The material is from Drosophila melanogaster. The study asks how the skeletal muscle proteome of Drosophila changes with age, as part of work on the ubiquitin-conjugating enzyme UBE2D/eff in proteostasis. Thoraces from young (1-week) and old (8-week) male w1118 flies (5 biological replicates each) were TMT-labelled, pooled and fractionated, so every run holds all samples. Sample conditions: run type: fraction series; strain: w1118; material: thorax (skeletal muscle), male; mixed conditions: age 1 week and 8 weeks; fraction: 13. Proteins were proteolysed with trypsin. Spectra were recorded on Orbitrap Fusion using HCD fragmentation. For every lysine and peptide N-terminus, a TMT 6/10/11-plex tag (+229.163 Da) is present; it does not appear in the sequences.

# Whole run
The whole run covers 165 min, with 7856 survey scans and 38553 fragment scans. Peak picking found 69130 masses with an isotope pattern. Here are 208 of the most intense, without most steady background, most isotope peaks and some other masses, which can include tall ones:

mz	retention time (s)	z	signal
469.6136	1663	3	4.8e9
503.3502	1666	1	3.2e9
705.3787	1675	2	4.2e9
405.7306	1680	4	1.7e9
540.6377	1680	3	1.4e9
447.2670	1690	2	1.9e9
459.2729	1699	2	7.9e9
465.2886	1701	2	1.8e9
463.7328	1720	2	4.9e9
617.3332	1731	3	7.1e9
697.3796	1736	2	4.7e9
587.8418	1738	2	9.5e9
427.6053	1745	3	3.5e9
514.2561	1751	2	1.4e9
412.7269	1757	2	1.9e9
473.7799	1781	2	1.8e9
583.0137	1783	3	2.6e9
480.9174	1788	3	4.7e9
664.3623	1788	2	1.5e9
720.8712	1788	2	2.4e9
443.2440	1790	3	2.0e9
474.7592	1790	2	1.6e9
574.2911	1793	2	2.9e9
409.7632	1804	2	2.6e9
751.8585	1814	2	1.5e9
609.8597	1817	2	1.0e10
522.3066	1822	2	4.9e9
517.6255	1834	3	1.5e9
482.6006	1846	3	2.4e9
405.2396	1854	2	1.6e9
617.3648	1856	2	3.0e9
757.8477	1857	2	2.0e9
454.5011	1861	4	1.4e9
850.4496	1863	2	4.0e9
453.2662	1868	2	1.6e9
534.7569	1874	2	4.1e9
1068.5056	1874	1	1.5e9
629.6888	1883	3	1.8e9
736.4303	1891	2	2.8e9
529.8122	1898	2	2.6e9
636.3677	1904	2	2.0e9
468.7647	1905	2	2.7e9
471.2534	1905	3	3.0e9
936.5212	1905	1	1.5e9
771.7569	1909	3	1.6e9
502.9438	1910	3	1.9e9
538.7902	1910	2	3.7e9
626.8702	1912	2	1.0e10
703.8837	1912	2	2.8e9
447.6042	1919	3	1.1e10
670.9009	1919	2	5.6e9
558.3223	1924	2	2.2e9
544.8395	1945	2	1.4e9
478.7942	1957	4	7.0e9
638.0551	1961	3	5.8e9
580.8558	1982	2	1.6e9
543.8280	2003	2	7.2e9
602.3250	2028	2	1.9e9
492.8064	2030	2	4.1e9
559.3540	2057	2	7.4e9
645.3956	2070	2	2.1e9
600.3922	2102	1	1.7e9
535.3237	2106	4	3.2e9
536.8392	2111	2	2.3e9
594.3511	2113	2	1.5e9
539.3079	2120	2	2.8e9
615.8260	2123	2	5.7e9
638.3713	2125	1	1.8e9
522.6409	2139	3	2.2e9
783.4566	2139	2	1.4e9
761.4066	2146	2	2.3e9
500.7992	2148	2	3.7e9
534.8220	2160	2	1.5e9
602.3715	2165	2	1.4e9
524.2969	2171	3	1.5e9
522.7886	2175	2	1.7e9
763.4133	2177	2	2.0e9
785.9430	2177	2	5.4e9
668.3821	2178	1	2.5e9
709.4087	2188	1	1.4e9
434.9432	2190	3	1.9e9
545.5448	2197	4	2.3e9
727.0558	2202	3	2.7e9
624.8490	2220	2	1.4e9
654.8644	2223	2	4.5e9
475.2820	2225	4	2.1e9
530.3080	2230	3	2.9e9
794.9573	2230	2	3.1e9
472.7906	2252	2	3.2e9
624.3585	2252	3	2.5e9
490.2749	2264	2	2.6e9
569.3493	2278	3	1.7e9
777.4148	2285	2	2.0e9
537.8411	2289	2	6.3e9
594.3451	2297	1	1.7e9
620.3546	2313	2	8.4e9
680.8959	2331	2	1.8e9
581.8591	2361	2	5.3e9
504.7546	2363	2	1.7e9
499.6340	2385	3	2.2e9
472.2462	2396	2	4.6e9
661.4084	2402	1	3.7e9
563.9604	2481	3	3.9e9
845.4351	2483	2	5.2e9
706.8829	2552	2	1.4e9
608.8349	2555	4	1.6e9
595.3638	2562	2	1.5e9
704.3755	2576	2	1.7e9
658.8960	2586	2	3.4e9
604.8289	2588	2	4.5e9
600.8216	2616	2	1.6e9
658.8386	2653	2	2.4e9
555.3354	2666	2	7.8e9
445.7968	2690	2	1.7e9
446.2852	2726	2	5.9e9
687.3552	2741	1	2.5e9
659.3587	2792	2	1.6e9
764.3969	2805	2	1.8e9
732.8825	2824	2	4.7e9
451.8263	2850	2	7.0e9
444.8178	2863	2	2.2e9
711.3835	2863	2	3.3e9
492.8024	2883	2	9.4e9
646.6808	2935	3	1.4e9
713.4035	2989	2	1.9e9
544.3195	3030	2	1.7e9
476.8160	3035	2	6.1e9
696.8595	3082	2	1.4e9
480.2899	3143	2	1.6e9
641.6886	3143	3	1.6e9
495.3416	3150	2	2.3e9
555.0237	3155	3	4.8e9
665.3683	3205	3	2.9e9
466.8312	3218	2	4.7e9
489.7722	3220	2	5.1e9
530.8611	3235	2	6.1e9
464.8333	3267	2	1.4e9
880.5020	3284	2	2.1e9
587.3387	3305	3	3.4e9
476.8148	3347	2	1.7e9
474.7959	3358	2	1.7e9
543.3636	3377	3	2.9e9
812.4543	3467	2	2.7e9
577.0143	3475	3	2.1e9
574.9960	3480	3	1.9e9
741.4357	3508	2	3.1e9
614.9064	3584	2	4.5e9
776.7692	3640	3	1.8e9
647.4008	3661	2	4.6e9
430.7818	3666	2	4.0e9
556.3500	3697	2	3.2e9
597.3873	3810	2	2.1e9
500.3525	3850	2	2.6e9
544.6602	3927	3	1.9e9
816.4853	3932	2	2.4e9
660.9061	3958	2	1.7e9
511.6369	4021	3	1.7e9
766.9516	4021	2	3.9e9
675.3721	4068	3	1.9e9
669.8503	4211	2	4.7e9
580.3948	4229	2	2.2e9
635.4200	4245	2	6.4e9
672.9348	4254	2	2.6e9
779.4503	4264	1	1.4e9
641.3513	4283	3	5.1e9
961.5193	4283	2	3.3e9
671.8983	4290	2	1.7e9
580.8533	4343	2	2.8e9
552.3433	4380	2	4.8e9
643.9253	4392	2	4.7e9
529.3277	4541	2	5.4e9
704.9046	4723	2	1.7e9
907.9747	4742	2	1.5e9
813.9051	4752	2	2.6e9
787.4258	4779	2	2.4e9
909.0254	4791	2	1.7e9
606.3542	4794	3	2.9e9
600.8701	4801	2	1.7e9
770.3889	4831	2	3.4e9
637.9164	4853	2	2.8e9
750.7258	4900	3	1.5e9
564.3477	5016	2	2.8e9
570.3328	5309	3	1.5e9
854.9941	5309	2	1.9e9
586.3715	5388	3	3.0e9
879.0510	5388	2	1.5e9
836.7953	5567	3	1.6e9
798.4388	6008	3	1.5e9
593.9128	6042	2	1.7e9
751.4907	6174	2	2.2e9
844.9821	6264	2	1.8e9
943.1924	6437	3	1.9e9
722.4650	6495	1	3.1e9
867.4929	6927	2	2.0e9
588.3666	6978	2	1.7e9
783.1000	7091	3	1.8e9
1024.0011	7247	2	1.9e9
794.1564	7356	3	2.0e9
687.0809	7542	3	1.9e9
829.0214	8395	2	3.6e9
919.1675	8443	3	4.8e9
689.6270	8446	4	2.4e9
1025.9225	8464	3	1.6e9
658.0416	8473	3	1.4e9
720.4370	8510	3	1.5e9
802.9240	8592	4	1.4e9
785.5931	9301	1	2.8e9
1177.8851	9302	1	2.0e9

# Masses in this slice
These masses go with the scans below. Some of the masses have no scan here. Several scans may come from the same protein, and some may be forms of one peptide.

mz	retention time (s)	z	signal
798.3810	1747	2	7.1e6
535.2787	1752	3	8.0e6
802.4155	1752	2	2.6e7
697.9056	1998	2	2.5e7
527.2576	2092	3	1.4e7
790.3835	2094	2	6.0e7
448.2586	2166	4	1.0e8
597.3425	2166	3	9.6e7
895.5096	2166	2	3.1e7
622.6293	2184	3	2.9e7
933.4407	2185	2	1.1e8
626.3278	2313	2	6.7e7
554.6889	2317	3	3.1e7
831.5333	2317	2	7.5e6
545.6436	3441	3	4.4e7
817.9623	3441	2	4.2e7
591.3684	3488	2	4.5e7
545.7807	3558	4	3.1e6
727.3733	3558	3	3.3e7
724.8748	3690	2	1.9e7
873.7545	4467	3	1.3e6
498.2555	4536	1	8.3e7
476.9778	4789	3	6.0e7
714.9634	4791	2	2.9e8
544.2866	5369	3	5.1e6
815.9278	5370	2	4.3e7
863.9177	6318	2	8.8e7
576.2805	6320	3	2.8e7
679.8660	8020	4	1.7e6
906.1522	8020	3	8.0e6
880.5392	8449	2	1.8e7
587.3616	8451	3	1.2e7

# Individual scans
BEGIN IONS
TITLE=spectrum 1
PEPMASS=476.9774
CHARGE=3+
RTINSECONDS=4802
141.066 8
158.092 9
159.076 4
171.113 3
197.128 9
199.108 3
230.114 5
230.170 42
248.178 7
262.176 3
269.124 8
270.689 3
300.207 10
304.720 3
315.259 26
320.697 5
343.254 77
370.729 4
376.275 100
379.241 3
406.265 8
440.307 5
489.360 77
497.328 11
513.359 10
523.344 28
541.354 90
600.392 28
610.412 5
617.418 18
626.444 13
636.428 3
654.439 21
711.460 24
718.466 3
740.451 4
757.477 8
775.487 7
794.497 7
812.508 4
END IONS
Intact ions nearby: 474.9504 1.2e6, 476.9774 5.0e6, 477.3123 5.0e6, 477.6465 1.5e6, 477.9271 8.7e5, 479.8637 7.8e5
Peaks accounted for:
int. GT-H2O 141.07
int. GT 159.08
int. IG 171.11
int. PT 199.11
int. TQ 230.11
whole tag 230.17
a1 315.26
b1 343.25
y1 376.28
y5-H2O²⁺ 379.24
b2 440.31
y2 489.36
a3 513.36
b3-H2O 523.34
b3 541.35
y3-NH3 600.39
y3 617.42
a4 626.44
b4-H2O 636.43
b4 654.44
b5 711.46
y4 718.47
y5-H2O 757.48
y5 775.49
b6-H2O 794.50
b6 812.51
Call: IPTIGTQLK
Conf.: 0.99
From: Vinculin (Vinc, O46037)

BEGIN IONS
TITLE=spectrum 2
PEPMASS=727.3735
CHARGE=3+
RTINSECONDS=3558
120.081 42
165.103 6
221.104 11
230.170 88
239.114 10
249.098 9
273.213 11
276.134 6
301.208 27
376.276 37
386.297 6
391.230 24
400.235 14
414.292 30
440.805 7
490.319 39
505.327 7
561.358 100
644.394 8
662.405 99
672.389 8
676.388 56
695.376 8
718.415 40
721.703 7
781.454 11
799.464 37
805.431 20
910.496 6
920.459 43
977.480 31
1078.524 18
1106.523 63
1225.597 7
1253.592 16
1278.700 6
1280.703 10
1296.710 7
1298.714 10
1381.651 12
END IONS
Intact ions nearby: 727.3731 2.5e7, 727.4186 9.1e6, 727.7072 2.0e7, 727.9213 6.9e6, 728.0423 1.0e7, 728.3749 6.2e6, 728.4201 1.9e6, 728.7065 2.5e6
Peaks accounted for:
imm(F) 120.08
int. HT-H2O 221.10
whole tag 230.17
int. HT 239.11
a1 273.21
int. FQ 276.13
b1 301.21
y1 376.28
a2 386.30
y5-H2O²⁺ 391.23
y5²⁺ 400.24
b2 414.29
y2 490.32
b3 561.36
y4-H2O 644.39
y4 662.41
b4 676.39
p-NH3³⁺ 721.70
y5-H2O 781.45
y5 799.46
b5 805.43
y6-NH3 910.50
b6 920.46
b7 977.48
a8 1078.52
b8 1106.52
a9 1225.60
b9 1253.59
b10 1381.65
Call: ALFDEDGEFQHTANK
Conf.: 0.99
From: GM08242p (Hydr1, Q95S61)

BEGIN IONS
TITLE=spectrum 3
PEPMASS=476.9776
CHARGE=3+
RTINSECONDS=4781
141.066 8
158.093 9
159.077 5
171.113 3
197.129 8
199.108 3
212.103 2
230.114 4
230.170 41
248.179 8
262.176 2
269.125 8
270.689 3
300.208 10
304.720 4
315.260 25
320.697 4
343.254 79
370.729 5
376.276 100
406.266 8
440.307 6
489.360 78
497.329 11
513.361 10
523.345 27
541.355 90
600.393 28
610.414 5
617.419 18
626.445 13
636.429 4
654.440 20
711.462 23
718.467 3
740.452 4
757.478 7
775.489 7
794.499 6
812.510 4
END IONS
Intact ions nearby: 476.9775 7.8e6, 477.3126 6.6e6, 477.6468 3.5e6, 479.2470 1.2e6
The same precursor as scan 1 and at about the same time. The peaks in common include scan 1's b4, b5, b6, y1, y2, y3, y4 and y5.
Peaks accounted for:
int. GT-H2O 141.07
int. GT 159.08
int. IG 171.11
int. PT 199.11
int. TQ-H2O 212.10
int. TQ 230.11
whole tag 230.17
a1 315.26
b1 343.25
y1 376.28
b2 440.31
y2 489.36
a3 513.36
b3-H2O 523.35
b3 541.36
y3-NH3 600.39
y3 617.42
a4 626.45
b4-H2O 636.43
b4 654.44
b5 711.46
y4 718.47
y5-H2O 757.48
y5 775.49
b6-H2O 794.50
b6 812.51
Call: IPTIGTQLK
Conf.: 0.99
From: Vinculin (Vinc, O46037)

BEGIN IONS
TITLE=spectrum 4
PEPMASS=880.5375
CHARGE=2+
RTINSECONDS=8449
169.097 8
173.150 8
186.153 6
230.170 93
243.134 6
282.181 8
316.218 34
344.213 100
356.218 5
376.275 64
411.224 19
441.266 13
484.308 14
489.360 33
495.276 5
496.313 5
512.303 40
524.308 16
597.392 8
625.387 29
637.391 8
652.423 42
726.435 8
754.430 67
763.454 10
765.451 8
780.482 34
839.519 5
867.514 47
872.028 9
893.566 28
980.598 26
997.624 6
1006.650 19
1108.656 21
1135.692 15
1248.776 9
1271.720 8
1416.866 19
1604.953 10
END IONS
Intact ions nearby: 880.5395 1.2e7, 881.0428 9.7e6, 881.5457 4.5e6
Peaks accounted for:
int. PA 169.10
whole tag 230.17
int. LE 243.13
int. PAL 282.18
a1 316.22
b1 344.21
int. LEL 356.22
y1 376.28
int. PALE 411.22
b2 441.27
a3 484.31
y2 489.36
b3-NH3 495.28
b3 512.30
int. PALEL 524.31
a4 597.39
b4 625.39
int. PALELL 637.39
y3 652.42
a5 726.44
b5 754.43
y4-NH3 763.45
y4 780.48
a6 839.52
b6 867.51
p-NH3²⁺ 872.03
y5 893.57
b7 980.60
y6 1006.65
b8 1108.66
y7 1135.69
y8 1248.78
b9 1271.72
y10 1416.87
Call: NPALELLQYIK
Conf.: 0.99
From: Small ribosomal subunit protein mS29 (mRpS29, Q9W253)

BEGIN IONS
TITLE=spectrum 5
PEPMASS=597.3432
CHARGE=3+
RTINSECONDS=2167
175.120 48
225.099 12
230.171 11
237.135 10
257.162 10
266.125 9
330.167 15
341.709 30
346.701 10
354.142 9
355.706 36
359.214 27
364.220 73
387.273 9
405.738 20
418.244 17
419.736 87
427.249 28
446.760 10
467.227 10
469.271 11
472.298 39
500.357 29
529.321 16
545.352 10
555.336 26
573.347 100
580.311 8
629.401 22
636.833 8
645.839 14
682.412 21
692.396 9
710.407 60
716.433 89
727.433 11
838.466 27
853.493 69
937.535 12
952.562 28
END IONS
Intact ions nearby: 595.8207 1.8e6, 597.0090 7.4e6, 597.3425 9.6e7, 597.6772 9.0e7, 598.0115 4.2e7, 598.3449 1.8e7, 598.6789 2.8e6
Peaks accounted for:
y1 175.12
int. HS 225.10
whole tag 230.17
int. VH 237.14
y2-NH3 257.16
int. HQ 266.13
int. SEI 330.17
b4-H2O²⁺ 346.70
int. HSE 354.14
b4²⁺ 355.71
b1 359.21
y3 387.27
y7-H2O²⁺ 418.24
b5²⁺ 419.74
y7²⁺ 427.25
int. HSEI 467.23
b6²⁺ 469.27
b2 472.30
y4 500.36
a3 545.35
b3-H2O 555.34
b3 573.35
y5 629.40
b9-H2O²⁺ 636.83
b9²⁺ 645.84
a4 682.41
b4-H2O 692.40
b4 710.41
y6 716.43
b5 838.47
y7 853.49
b6 937.54
y8 952.56
Call: ELTHQVHSEILVR
Conf.: 0.99
From: Vinculin (Vinc, O46037)

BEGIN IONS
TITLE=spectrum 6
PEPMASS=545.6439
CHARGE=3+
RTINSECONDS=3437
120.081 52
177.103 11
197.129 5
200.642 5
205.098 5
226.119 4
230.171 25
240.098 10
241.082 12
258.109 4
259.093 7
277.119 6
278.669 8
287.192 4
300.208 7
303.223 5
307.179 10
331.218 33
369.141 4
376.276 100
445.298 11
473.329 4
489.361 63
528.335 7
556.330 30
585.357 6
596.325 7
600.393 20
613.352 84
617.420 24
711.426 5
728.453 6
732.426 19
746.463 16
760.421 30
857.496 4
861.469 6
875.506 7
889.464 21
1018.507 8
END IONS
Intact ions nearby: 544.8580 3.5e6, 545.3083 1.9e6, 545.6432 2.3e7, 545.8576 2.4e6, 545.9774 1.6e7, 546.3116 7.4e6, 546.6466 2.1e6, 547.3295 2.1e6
Peaks accounted for:
imm(F) 120.08
int. GF-CO 177.10
int. GF 205.10
int. PQ 226.12
whole tag 230.17
int. EQ-H2O 240.10
int. EE-H2O 241.08
int. EQ 258.11
int. EE 259.09
int. FE 277.12
a1 303.22
b1 331.22
y1 376.28
y2 489.36
a3 528.34
b3 556.33
a4 585.36
b4-NH3 596.33
y3-NH3 600.39
b4 613.35
y3 617.42
y4-H2O 728.45
a5 732.43
y4 746.46
b5 760.42
y5-H2O 857.50
a6 861.47
y5 875.51
b6 889.46
b7 1018.51
Call: TPQGFEEQLK
Conf.: 0.99
From: Small ribosomal subunit protein mS29 (mRpS29, Q9W253)

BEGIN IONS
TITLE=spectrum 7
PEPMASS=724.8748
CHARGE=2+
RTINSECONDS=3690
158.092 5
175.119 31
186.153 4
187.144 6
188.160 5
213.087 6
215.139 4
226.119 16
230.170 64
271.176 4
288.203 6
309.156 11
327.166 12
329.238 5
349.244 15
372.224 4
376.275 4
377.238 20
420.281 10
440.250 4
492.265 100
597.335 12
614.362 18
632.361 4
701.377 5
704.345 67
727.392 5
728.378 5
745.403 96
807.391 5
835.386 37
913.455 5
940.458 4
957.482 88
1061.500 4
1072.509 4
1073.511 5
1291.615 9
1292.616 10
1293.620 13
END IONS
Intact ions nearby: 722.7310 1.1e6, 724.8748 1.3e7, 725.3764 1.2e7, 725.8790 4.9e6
Peaks accounted for:
y1-NH3 158.09
y1 175.12
int. TI-CO 187.14
int. DP 213.09
int. TI 215.14
int. PQ 226.12
whole tag 230.17
y2-NH3 271.18
y2 288.20
int. PQT-H2O 309.16
int. PQT 327.17
a1 349.24
y3-NH3 372.22
b1 377.24
int. PQTI 440.25
b2 492.27
y5-NH3 597.34
y5 614.36
b4 704.35
y6-H2O 727.39
y6-NH3 728.38
y6 745.40
a5 807.39
b5 835.39
y8-NH3 940.46
y8 957.48
y9 1072.51
y9 13C 1073.51
Call: FDPDMPQTIR
Conf.: 0.99
From: Protein couch potato (cpo, Q01617)

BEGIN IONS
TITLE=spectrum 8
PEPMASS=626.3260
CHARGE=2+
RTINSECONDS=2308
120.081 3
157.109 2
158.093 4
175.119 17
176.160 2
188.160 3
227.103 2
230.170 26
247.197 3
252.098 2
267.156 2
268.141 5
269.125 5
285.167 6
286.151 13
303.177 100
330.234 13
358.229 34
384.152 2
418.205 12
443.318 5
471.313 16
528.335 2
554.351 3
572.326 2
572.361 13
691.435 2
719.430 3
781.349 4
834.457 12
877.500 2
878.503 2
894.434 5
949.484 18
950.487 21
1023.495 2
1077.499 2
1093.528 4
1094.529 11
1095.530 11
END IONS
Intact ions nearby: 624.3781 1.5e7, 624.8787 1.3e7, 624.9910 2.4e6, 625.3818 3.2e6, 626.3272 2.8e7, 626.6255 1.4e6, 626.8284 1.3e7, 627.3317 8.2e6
Peaks accounted for:
imm(F) 120.08
y1-H2O 157.11
y1-NH3 158.09
y1 175.12
whole tag 230.17
y2-H2O 285.17
y2-NH3 286.15
y2 303.18
a1 330.23
b1 358.23
y3 418.21
a2 443.32
b2 471.31
b3-H2O 554.35
b3 572.36
a4 691.44
b4 719.43
y6 781.35
b5 834.46
y7 894.43
b6 949.48
b6 13C 950.49
Call: QITFDDQR
Conf.: 0.90
From: VhaAC45-related protein, isoform B (VhaAC45RP, Q0KHY8)

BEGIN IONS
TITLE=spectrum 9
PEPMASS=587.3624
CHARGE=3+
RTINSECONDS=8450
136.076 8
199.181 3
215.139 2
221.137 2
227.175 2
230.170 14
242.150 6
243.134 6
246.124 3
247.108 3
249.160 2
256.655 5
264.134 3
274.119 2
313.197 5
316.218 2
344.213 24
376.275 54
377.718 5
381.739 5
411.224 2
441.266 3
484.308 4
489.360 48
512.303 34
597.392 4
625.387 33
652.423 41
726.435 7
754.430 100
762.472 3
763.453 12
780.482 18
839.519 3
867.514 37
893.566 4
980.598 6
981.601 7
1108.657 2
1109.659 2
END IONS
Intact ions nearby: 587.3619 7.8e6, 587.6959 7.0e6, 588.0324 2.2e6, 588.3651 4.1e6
The same neutral mass as scan 4, at another charge and at about the same time. The peaks in common include that scan's b6, b7, b8, y1, y2, y3, y4 and y5.
Peaks accounted for:
imm(Y) 136.08
int. LL-CO 199.18
int. LE-CO 215.14
int. LL 227.18
whole tag 230.17
int. LQ 242.15
int. LE 243.13
a1 316.22
b1 344.21
y1 376.28
int. PALE 411.22
b2 441.27
a3 484.31
y2 489.36
b3 512.30
a4 597.39
b4 625.39
y3 652.42
a5 726.44
b5 754.43
y4-H2O 762.47
y4-NH3 763.45
y4 780.48
a6 839.52
b6 867.51
y5 893.57
b7 980.60
b7 13C 981.60
b8 1108.66
b8 13C 1109.66
Call: NPALELLQYIK
Conf.: 0.99
From: Small ribosomal subunit protein mS29 (mRpS29, Q9W253)

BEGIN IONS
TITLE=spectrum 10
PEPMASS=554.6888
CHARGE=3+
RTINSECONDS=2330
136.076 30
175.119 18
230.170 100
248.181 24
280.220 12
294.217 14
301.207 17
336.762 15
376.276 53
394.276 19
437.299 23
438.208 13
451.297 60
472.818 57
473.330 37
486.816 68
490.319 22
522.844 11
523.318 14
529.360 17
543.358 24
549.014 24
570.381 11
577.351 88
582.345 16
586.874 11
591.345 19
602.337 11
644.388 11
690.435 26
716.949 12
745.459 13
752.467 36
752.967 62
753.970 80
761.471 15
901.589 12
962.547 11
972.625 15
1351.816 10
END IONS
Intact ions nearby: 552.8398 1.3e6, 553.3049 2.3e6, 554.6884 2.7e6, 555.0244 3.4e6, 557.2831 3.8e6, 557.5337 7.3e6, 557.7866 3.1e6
Peaks accounted for:
whole tag 230.17
b1²⁺ 294.22
y1 376.28
b3²⁺ 394.28
b4²⁺ 451.30
b5²⁺ 486.82
y2 490.32
b6²⁺ 543.36
p-NH3³⁺ 549.01
y3 577.35
b7²⁺ 586.87
y4 690.44
y5 761.47
b4 901.59
y7 962.55
b5 972.63
Call: KLSNAISNK
Conf.: 0.99
From: Vinculin (Vinc, O46037)

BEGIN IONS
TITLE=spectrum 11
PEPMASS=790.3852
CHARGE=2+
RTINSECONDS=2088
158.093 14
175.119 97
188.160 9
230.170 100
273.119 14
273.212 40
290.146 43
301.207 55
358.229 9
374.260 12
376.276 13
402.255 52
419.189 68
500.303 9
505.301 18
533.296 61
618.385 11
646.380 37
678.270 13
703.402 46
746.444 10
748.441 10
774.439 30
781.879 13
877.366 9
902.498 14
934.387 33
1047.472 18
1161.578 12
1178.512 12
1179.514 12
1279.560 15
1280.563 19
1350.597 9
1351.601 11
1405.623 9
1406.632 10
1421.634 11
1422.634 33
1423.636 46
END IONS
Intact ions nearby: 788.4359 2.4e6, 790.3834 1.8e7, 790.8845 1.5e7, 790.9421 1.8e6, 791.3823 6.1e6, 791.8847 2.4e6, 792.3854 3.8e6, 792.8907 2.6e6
Peaks accounted for:
y1-NH3 158.09
y1 175.12
whole tag 230.17
y2-NH3 273.12
a1 273.21
y2 290.15
b1 301.21
a2 374.26
b2 402.26
y3 419.19
a3 505.30
b3 533.30
a4 618.39
b4 646.38
y6 678.27
b5 703.40
a6 746.44
b6 774.44
y8 877.37
b7 902.50
y9 934.39
y10 1047.47
b10 1161.58
y11 1178.51
y11 13C 1179.51
y12 1279.56
y12 13C 1280.56
Call: ATMLGAQGSDEDR
Conf.: 0.99
From: Vinculin (Vinc, O46037)

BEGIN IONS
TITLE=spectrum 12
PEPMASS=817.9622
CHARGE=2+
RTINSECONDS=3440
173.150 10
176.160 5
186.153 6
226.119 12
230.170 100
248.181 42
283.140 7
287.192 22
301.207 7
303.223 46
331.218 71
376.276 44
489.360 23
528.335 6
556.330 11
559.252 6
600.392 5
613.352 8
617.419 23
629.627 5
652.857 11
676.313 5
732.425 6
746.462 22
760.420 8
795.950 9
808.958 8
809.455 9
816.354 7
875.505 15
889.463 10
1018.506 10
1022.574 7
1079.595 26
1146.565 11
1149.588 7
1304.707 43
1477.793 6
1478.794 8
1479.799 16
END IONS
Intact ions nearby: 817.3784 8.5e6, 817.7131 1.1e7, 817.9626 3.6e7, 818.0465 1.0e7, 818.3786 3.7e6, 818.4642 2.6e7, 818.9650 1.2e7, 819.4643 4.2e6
Same neutral mass as scan 6, in a different charge state and at about the same time. Shared peaks include that scan's b5, b6, b7, y1, y2, y3, y4 and y5.
Peaks accounted for:
int. PQ 226.12
whole tag 230.17
int. PQG 283.14
a1 303.22
b1 331.22
y1 376.28
y2 489.36
a3 528.34
b3 556.33
int. PQGFE 559.25
y3-NH3 600.39
b4 613.35
y3 617.42
y9²⁺ 652.86
a5 732.43
y4 746.46
b5 760.42
p-H2O²⁺ 808.96
p-NH3²⁺ 809.46
y5 875.51
b6 889.46
b7 1018.51
y6 1022.57
y7 1079.60
b8 1146.57
y9 1304.71
Call: TPQGFEEQLK
Conf.: 0.99
From: Small ribosomal subunit protein mS29 (mRpS29, Q9W253)

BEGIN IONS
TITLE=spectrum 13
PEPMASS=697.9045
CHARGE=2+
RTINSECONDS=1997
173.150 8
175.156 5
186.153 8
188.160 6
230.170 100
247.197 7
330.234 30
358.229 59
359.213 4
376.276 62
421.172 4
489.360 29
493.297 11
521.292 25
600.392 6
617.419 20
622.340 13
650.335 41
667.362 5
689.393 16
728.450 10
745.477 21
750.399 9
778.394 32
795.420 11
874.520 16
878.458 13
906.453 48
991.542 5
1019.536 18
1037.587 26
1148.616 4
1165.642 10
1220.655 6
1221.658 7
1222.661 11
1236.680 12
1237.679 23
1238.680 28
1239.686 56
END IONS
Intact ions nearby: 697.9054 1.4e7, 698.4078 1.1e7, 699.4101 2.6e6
Peaks accounted for:
whole tag 230.17
a1 330.23
b1 358.23
y1 376.28
int. YEQ 421.17
y2 489.36
a2 493.30
b2 521.29
y3-NH3 600.39
y3 617.42
a3 622.34
b3 650.34
p-NH3²⁺ 689.39
y4-NH3 728.45
y4 745.48
a4 750.40
b4 778.39
y5 874.52
a5 878.46
b5 906.45
a6 991.54
b6 1019.54
y6 1037.59
Call: QYEQQIK
Conf.: 0.99
From: Small ribosomal subunit protein mS29 (mRpS29, Q9W253)

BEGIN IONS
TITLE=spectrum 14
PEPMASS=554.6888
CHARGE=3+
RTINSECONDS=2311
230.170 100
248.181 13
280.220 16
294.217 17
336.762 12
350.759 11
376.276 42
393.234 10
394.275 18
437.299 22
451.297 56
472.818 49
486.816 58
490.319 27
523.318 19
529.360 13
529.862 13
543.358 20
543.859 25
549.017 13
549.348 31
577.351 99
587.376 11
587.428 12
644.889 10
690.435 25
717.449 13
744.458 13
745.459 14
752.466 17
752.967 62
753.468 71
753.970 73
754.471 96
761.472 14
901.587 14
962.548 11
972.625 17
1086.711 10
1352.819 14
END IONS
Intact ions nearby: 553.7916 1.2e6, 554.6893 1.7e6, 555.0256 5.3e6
The same precursor as scan 10 and at about the same time. The peaks in common include that scan's b5²⁺, b6²⁺, y1, y2, y3, y4, y5 and y7.
Peaks accounted for:
whole tag 230.17
b1²⁺ 294.22
b2²⁺ 350.76
y1 376.28
b3²⁺ 394.28
b4²⁺ 451.30
b5²⁺ 486.82
y2 490.32
b6²⁺ 543.36
b6²⁺ 13C 543.86
p-NH3³⁺ 549.02
y3 577.35
b1 587.43
y4 690.44
y5 761.47
b4 901.59
y7 962.55
b5 972.63
Call: KLSNAISNK
Conf.: 0.99
From: Vinculin (Vinc, O46037)

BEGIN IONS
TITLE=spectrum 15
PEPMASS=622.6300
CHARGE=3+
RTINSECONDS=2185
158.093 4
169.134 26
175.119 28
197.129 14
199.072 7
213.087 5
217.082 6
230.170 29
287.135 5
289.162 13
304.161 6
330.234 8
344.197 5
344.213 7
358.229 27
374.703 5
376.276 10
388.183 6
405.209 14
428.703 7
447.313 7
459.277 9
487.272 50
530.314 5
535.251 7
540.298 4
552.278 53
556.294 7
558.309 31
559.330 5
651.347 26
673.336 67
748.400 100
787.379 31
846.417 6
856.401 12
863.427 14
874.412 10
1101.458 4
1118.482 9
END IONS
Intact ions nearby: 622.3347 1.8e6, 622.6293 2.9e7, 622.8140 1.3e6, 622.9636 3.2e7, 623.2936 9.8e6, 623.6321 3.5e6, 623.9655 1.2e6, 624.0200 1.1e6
Peaks accounted for:
y1-NH3 158.09
int. PV-CO 169.13
y1 175.12
int. PV 197.13
int. SE-H2O 199.07
int. DP 213.09
int. SE 217.08
whole tag 230.17
y2-NH3 287.14
y2 304.16
a1 330.23
int. PVF 344.20
b1 358.23
y6²⁺ 374.70
y3-NH3 388.18
y3 405.21
a2 459.28
b2 487.27
a3 530.31
y4-NH3 535.25
b3-H2O 540.30
y4 552.28
b3 558.31
y5 651.35
b4 673.34
y6 748.40
b5 787.38
a6 846.42
b6-H2O 856.40
y7 863.43
b6 874.41
b8-NH3 1101.46
b8 1118.48
Call: QEADNSEDPVFTER
Conf.: 0.99
From: Vinculin (Vinc, O46037)

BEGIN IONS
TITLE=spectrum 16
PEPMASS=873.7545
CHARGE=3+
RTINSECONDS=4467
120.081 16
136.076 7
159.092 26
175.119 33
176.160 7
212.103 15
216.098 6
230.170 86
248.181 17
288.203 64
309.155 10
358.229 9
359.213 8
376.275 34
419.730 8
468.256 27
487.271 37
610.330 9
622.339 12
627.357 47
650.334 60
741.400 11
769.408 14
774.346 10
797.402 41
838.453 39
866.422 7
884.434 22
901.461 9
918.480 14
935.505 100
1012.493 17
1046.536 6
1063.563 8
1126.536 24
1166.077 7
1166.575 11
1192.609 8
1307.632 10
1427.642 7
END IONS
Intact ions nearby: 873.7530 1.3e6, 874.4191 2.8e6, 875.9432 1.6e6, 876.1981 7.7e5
Peaks accounted for:
imm(F) 120.08
imm(Y) 136.08
imm(W) 159.09
y1 175.12
int. PN 212.10
int. SQ 216.10
whole tag 230.17
y2 288.20
int. PPN 309.16
b2 358.23
y7²⁺ 419.73
y8²⁺ 468.26
b3 487.27
y5-NH3 610.33
a4 622.34
y5 627.36
b4 650.33
y6 741.40
a5 769.41
b5 797.40
y7 838.45
b6-H2O 866.42
b6 884.43
y8-NH3 918.48
y8 935.51
b7 1012.49
y9-NH3 1046.54
y9 1063.56
b8 1126.54
y10 1192.61
y11 1307.63
b10 1427.64
Call: GAEYFSQNWDEQPPNPNQLR
Conf.: 0.99
From: Homogentisate 1,2-dioxygenase (Hgd, Q9VKJ0)

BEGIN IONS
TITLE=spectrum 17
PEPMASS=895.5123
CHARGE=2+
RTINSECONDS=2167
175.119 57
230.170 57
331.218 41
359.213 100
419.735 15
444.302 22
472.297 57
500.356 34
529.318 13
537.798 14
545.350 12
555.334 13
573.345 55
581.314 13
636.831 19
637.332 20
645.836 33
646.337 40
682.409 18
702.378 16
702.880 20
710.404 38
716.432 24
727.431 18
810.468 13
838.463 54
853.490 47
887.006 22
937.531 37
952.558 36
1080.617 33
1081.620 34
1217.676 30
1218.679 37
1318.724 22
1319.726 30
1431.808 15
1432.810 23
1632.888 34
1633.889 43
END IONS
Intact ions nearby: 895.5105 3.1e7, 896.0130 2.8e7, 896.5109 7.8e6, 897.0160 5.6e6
Same neutral mass as scan 5, at another charge and at about the same time. The peaks in common include scan 5's b5, b6, b9²⁺, y1, y4, y6, y7 and y8.
Peaks accounted for:
y1 175.12
whole tag 230.17
a1 331.22
b1 359.21
a2 444.30
b2 472.30
y4 500.36
b7²⁺ 537.80
a3 545.35
b3-H2O 555.33
b3 573.35
b8²⁺ 581.31
b9-H2O²⁺ 636.83
b9-H2O²⁺ 13C 637.33
b9²⁺ 645.84
b9²⁺ 13C 646.34
a4 682.41
b10²⁺ 702.38
b10²⁺ 13C 702.88
b4 710.40
y6 716.43
a5 810.47
b5 838.46
y7 853.49
p-NH3²⁺ 887.01
b6 937.53
y8 952.56
y9 1080.62
y9 13C 1081.62
y10 1217.68
y10 13C 1218.68
y11 1318.72
y11 13C 1319.73
y12 1431.81
y12 13C 1432.81
Call: ELTHQVHSEILVR
Conf.: 0.99
From: Vinculin (Vinc, O46037)

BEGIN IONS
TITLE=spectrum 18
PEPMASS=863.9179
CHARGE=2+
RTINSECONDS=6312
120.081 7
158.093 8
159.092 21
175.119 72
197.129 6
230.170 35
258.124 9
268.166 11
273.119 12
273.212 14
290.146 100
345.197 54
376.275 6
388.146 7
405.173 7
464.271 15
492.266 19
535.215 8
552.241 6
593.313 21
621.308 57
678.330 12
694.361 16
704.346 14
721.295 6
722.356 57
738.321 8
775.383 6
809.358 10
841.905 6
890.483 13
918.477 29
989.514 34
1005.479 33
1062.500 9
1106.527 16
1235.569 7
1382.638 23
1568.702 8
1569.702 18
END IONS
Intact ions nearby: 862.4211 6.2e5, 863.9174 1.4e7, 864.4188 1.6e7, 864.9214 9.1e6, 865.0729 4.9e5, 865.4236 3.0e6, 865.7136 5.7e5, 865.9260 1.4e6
Peaks accounted for:
imm(F) 120.08
y1-NH3 158.09
imm(W) 159.09
y1 175.12
int. PV 197.13
whole tag 230.17
int. AW 258.12
int. PVA 268.17
y2-NH3 273.12
y2 290.15
b1 345.20
y3-NH3 388.15
y3 405.17
a2 464.27
b2 492.27
y4-NH3 535.22
y4 552.24
a3 593.31
b3 621.31
a4 694.36
b4-H2O 704.35
y5-NH3 721.30
b4 722.36
y5 738.32
y6 809.36
a6 890.48
b6 918.48
b7 989.51
y8 1005.48
y9 1106.53
y10 1235.57
y11 1382.64
Call: DFETPVAWFDDR
Conf.: 0.99
From: Homogentisate 1,2-dioxygenase (Hgd, Q9VKJ0)

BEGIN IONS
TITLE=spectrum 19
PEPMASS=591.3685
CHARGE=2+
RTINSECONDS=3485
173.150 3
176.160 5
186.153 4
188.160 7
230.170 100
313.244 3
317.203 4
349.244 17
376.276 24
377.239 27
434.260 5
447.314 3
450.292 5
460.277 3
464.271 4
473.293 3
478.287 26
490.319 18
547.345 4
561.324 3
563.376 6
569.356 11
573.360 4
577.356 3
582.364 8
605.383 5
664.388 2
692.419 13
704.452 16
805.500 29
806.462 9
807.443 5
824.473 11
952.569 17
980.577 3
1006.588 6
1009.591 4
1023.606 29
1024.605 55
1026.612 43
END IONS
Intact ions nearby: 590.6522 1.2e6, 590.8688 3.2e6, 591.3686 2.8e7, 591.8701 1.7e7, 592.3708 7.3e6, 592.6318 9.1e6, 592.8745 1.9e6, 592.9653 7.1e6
Peaks accounted for:
whole tag 230.17
b1 317.20
y1 376.28
y2 447.31
b2 464.27
b3 577.36
p-H2O²⁺ 582.36
y4 605.38
b4 664.39
b6 806.46
Call: SFLSAAK
Conf.: 0.85
From: GM08242p (Hydr1, Q95S61)

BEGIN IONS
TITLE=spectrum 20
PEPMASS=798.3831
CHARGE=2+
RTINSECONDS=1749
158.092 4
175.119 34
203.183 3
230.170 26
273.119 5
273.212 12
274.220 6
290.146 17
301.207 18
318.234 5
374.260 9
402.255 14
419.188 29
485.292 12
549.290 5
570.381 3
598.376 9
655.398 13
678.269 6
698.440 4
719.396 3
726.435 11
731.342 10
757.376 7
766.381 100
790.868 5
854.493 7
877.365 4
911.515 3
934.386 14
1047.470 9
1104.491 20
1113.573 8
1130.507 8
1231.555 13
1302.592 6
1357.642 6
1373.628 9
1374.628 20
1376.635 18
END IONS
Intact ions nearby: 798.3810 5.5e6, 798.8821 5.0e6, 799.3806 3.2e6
Relative to scan 11, this peptide measures about 16.00 Da heavier. The peaks in common include scan 11's b2, y1, y2, y3, y6, y8, y9 and y10. Shifted by that mass: that scan's b3 to 549.29, b5 to 719.40.
Peaks accounted for:
y1-NH3 158.09
y1 175.12
whole tag 230.17
y2-NH3 273.12
a1 273.21
y2 290.15
b1 301.21
a2 374.26
b2 402.26
y3 419.19
b3-CH4SO 485.29
b3 549.29
b4-CH4SO 598.38
b5-CH4SO 655.40
y6 678.27
b5 719.40
b6-CH4SO 726.44
p-CH4SO²⁺ 766.38
b7-CH4SO 854.49
y8 877.37
b8-CH4SO 911.52
y9 934.39
y10 1047.47
b10-CH4SO 1113.57
y11-CH4SO 1130.51
y12-CH4SO 1231.56
b12-CH4SO 1357.64
Call: ATM[Oxidation]LGAQGSDEDR
Conf.: 0.99
From: Vinculin (Vinc, O46037)

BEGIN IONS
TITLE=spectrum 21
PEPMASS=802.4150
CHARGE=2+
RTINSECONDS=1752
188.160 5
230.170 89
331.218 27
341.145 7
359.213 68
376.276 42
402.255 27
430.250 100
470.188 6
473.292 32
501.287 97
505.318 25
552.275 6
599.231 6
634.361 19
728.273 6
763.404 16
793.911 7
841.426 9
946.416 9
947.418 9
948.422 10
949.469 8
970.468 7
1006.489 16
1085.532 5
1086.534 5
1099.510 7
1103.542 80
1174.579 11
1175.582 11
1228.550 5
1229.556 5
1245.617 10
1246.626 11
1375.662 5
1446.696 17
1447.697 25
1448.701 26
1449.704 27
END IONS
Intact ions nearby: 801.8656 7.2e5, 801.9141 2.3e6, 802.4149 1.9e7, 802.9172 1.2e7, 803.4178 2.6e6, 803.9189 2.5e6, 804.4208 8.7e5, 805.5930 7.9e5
Peaks accounted for:
whole tag 230.17
a1 331.22
int. PGGE 341.15
b1 359.21
y1 376.28
a2 402.26
b2 430.25
int. PGGEE 470.19
a3 473.29
b3 501.29
y2 505.32
y8²⁺ 552.28
int. PGGEEE 599.23
y3 634.36
y4 763.40
b7 841.43
y6 949.47
b8 970.47
y7 1006.49
y8-H2O 1085.53
y8-H2O 13C 1086.53
b9 1099.51
y8 1103.54
y9 1174.58
y9 13C 1175.58
b10 1228.55
b10 13C 1229.56
y10 1245.62
y10 13C 1246.63
Call: EAAPGGEEEEK
Conf.: 0.99
From: VhaAC45-related protein, isoform B (VhaAC45RP, Q0KHY8)

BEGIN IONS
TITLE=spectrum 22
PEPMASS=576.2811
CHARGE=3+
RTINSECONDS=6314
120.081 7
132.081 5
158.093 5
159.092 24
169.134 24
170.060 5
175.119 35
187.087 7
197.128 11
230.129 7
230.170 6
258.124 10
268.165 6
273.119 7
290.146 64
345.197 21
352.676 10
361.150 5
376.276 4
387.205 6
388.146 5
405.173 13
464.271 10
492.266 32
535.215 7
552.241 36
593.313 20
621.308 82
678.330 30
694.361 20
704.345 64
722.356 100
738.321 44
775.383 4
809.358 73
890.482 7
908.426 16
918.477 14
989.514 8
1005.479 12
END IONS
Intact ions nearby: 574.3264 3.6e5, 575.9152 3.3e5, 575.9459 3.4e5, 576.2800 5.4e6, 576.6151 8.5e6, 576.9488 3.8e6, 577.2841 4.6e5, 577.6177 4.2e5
Same neutral mass as scan 18, in a different charge state and at about the same time. The peaks in common include scan 18's b7, y1, y2, y3, y4, y5, y6 and y8.
Peaks accounted for:
imm(F) 120.08
y1-NH3 158.09
imm(W) 159.09
int. PV-CO 169.13
y1 175.12
int. PV 197.13
int. AW-CO 230.13
whole tag 230.17
int. AW 258.12
int. PVA 268.17
y2-NH3 273.12
y2 290.15
b1 345.20
y5-NH3²⁺ 361.15
y3-NH3 388.15
y3 405.17
a2 464.27
b2 492.27
y4-NH3 535.22
y4 552.24
a3 593.31
b3 621.31
a4 694.36
b4-H2O 704.35
b4 722.36
y5 738.32
y6 809.36
a6 890.48
y7 908.43
b6 918.48
b7 989.51
y8 1005.48
Call: DFETPVAWFDDR
Conf.: 0.99
From: Homogentisate 1,2-dioxygenase (Hgd, Q9VKJ0)

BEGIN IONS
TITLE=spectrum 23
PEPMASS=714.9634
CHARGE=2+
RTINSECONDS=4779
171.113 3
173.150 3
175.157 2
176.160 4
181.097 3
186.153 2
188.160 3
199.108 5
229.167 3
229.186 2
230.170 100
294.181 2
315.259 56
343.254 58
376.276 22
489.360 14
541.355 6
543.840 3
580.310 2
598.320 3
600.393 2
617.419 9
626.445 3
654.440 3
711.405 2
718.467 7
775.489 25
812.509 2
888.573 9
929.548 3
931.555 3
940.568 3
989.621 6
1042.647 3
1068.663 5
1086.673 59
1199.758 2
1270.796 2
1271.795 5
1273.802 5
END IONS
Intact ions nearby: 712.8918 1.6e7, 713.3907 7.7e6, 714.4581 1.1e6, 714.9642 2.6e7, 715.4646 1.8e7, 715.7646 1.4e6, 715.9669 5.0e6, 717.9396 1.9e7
Same neutral mass as scan 3, in a different charge state and at about the same time. Recurring here: scan 3's b3, b4, b6, y1, y2, y3, y4 and y5.
Peaks accounted for:
int. IG 171.11
int. PT-H2O 181.10
int. PT 199.11
whole tag 230.17
a1 315.26
b1 343.25
y1 376.28
y2 489.36
b3 541.36
y8²⁺ 543.84
int. PTIGTQ 598.32
y3-NH3 600.39
y3 617.42
a4 626.45
b4 654.44
y4 718.47
y5 775.49
b6 812.51
y6 888.57
b7 940.57
y7 989.62
y8-H2O 1068.66
y8 1086.67
Call: IPTIGTQLK
Conf.: 0.99
From: Vinculin (Vinc, O46037)

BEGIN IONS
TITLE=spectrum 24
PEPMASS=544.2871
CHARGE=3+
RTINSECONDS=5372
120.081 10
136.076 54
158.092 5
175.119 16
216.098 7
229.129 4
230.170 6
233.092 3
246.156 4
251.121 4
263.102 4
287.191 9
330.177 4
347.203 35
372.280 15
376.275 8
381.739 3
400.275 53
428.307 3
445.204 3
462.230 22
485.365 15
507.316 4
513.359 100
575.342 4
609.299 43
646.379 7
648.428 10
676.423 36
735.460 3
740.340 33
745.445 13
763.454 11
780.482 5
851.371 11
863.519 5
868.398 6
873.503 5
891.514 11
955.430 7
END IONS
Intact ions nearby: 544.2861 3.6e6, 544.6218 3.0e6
Peaks accounted for:
imm(F) 120.08
imm(Y) 136.08
y1-NH3 158.09
y1 175.12
int. SQ 216.10
y2-NH3 229.13
whole tag 230.17
y2 246.16
int. FD 263.10
b1 287.19
y3-NH3 330.18
y3 347.20
a2 372.28
b2 400.28
y4-NH3 445.20
y4 462.23
a3 485.37
b3 513.36
y5 609.30
a4 648.43
b4 676.42
a5 735.46
y6 740.34
b5-H2O 745.45
b5 763.45
y7-NH3 851.37
a6 863.52
y7 868.40
b6-H2O 873.50
b6 891.51
y8 955.43
Call: GLLYSQMFDTAR
Conf.: 0.99
From: Trehalase (Treh, Q9W2M2)

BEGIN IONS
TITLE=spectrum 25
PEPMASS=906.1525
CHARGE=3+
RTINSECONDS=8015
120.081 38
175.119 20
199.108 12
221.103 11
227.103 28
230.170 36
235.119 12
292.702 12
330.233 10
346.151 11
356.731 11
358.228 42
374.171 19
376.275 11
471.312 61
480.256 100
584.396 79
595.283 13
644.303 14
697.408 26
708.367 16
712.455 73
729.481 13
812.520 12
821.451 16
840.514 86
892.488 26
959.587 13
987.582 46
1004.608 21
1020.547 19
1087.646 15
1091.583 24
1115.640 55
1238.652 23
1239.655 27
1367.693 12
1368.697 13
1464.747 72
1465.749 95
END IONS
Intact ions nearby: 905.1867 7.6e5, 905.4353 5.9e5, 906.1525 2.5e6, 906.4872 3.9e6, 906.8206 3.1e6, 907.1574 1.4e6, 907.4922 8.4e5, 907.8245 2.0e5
Peaks accounted for:
imm(F) 120.08
y1 175.12
int. PE-CO 199.11
int. PE 227.10
whole tag 230.17
int. HP 235.12
a1 330.23
b1 358.23
int. PEF 374.17
b2 471.31
y4 480.26
b3 584.40
y5 595.28
int. PEFAQA 644.30
y6 708.37
b4 712.46
a5 812.52
y7 821.45
b5 840.51
y8 892.49
a6 959.59
b6 987.58
y9 1020.55
a7 1087.65
y10 1091.58
b7 1115.64
y11 1238.65
y11 13C 1239.66
y12 1367.69
y12 13C 1368.70
y13 1464.75
y13 13C 1465.75
Call: QLLQQFQHPEFAQAIIDFASR
Conf.: 0.99
From: GH11143p (Dci, Q8MR61)

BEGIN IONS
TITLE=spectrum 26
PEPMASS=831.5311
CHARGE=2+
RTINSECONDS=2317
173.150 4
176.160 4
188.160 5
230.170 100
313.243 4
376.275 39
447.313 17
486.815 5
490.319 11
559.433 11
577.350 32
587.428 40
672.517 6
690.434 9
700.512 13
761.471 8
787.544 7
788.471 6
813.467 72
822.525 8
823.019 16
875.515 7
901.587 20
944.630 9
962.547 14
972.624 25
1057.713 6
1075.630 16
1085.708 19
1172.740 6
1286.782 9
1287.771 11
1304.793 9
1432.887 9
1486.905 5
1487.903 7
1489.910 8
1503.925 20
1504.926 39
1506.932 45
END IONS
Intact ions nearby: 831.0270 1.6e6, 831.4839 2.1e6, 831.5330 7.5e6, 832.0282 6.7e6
The same neutral mass as scan 10, in a different charge state and at about the same time. The peaks in common include scan 10's b5, b5²⁺, y1, y2, y3, y4, y5 and y7.
Peaks accounted for:
whole tag 230.17
y1 376.28
b5²⁺ 486.82
y2 490.32
a1 559.43
y3 577.35
b1 587.43
a2 672.52
y4 690.43
b2 700.51
y5 761.47
b3 787.54
p-H2O²⁺ 822.53
p-NH3²⁺ 823.02
y6 875.52
b4 901.59
a5 944.63
y7 962.55
b5 972.62
a6 1057.71
y8 1075.63
b6 1085.71
b7 1172.74
b8 1286.78
Call: KLSNAISNK
Conf.: 0.99
From: Vinculin (Vinc, O46037)

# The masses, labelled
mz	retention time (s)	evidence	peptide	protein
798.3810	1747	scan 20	ATM[Oxidation]LGAQGSDEDR	Vinc
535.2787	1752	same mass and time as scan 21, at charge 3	EAAPGGEEEEK	VhaAC45RP
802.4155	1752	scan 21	EAAPGGEEEEK	VhaAC45RP
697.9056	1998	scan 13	QYEQQIK	mRpS29
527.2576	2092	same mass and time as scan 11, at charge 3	ATMLGAQGSDEDR	Vinc
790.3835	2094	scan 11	ATMLGAQGSDEDR	Vinc
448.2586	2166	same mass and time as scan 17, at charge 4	ELTHQVHSEILVR	Vinc
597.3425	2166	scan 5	ELTHQVHSEILVR	Vinc
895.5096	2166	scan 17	ELTHQVHSEILVR	Vinc
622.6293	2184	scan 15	QEADNSEDPVFTER	Vinc
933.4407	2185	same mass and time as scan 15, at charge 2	QEADNSEDPVFTER	Vinc
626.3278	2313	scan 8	QITFDDQR	VhaAC45RP
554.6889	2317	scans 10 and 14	KLSNAISNK	Vinc
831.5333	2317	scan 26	KLSNAISNK	Vinc
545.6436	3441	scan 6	TPQGFEEQLK	mRpS29
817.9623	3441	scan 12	TPQGFEEQLK	mRpS29
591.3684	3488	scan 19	SFLSAAK	Hydr1
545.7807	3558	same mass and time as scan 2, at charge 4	ALFDEDGEFQHTANK	Hydr1
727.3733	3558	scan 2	ALFDEDGEFQHTANK	Hydr1
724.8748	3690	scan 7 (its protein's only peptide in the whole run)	FDPDMPQTIR	cpo (rests on one peptide)
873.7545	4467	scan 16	GAEYFSQNWDEQPPNPNQLR	Hgd
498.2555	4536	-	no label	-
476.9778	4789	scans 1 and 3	IPTIGTQLK	Vinc
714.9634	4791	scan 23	IPTIGTQLK	Vinc
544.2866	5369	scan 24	GLLYSQMFDTAR	Treh
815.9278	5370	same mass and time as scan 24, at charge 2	GLLYSQMFDTAR	Treh
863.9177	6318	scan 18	DFETPVAWFDDR	Hgd
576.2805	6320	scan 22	DFETPVAWFDDR	Hgd
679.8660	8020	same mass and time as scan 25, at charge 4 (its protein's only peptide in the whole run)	QLLQQFQHPEFAQAIIDFASR	Dci (rests on one peptide)
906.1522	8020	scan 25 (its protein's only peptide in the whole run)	QLLQQFQHPEFAQAIIDFASR	Dci (rests on one peptide)
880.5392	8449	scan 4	NPALELLQYIK	mRpS29
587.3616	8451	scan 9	NPALELLQYIK	mRpS29

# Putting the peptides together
- Scans 1, 3, 5, 10, 11, 14, 15, 17, 20, 23 and 26: 5 peptides of Vinculin (Vinc, O46037). These scans cover residues 180-192, 267-275, 655-668, 883-891 and 898-910 of its 961 residues.
- Scans 2 and 19: 2 peptides of GM08242p (Hydr1, Q95S61). These scans cover residues 304-310 and 474-488 of its 525 residues.
- Scans 4, 6, 9, 12 and 13: 3 peptides of Small ribosomal subunit protein mS29 (mRpS29, Q9W253). These scans cover residues 80-86, 97-107 and 366-375 of its 392 residues.
- Scans 8 and 21: 2 peptides of VhaAC45-related protein, isoform B (VhaAC45RP, Q0KHY8). These scans cover residues 158-168 and 216-223 of its 423 residues.
- Scans 16, 18 and 22: 2 peptides of Homogentisate 1,2-dioxygenase (Hgd, Q9VKJ0). These scans cover residues 78-97 and 227-238 of its 439 residues.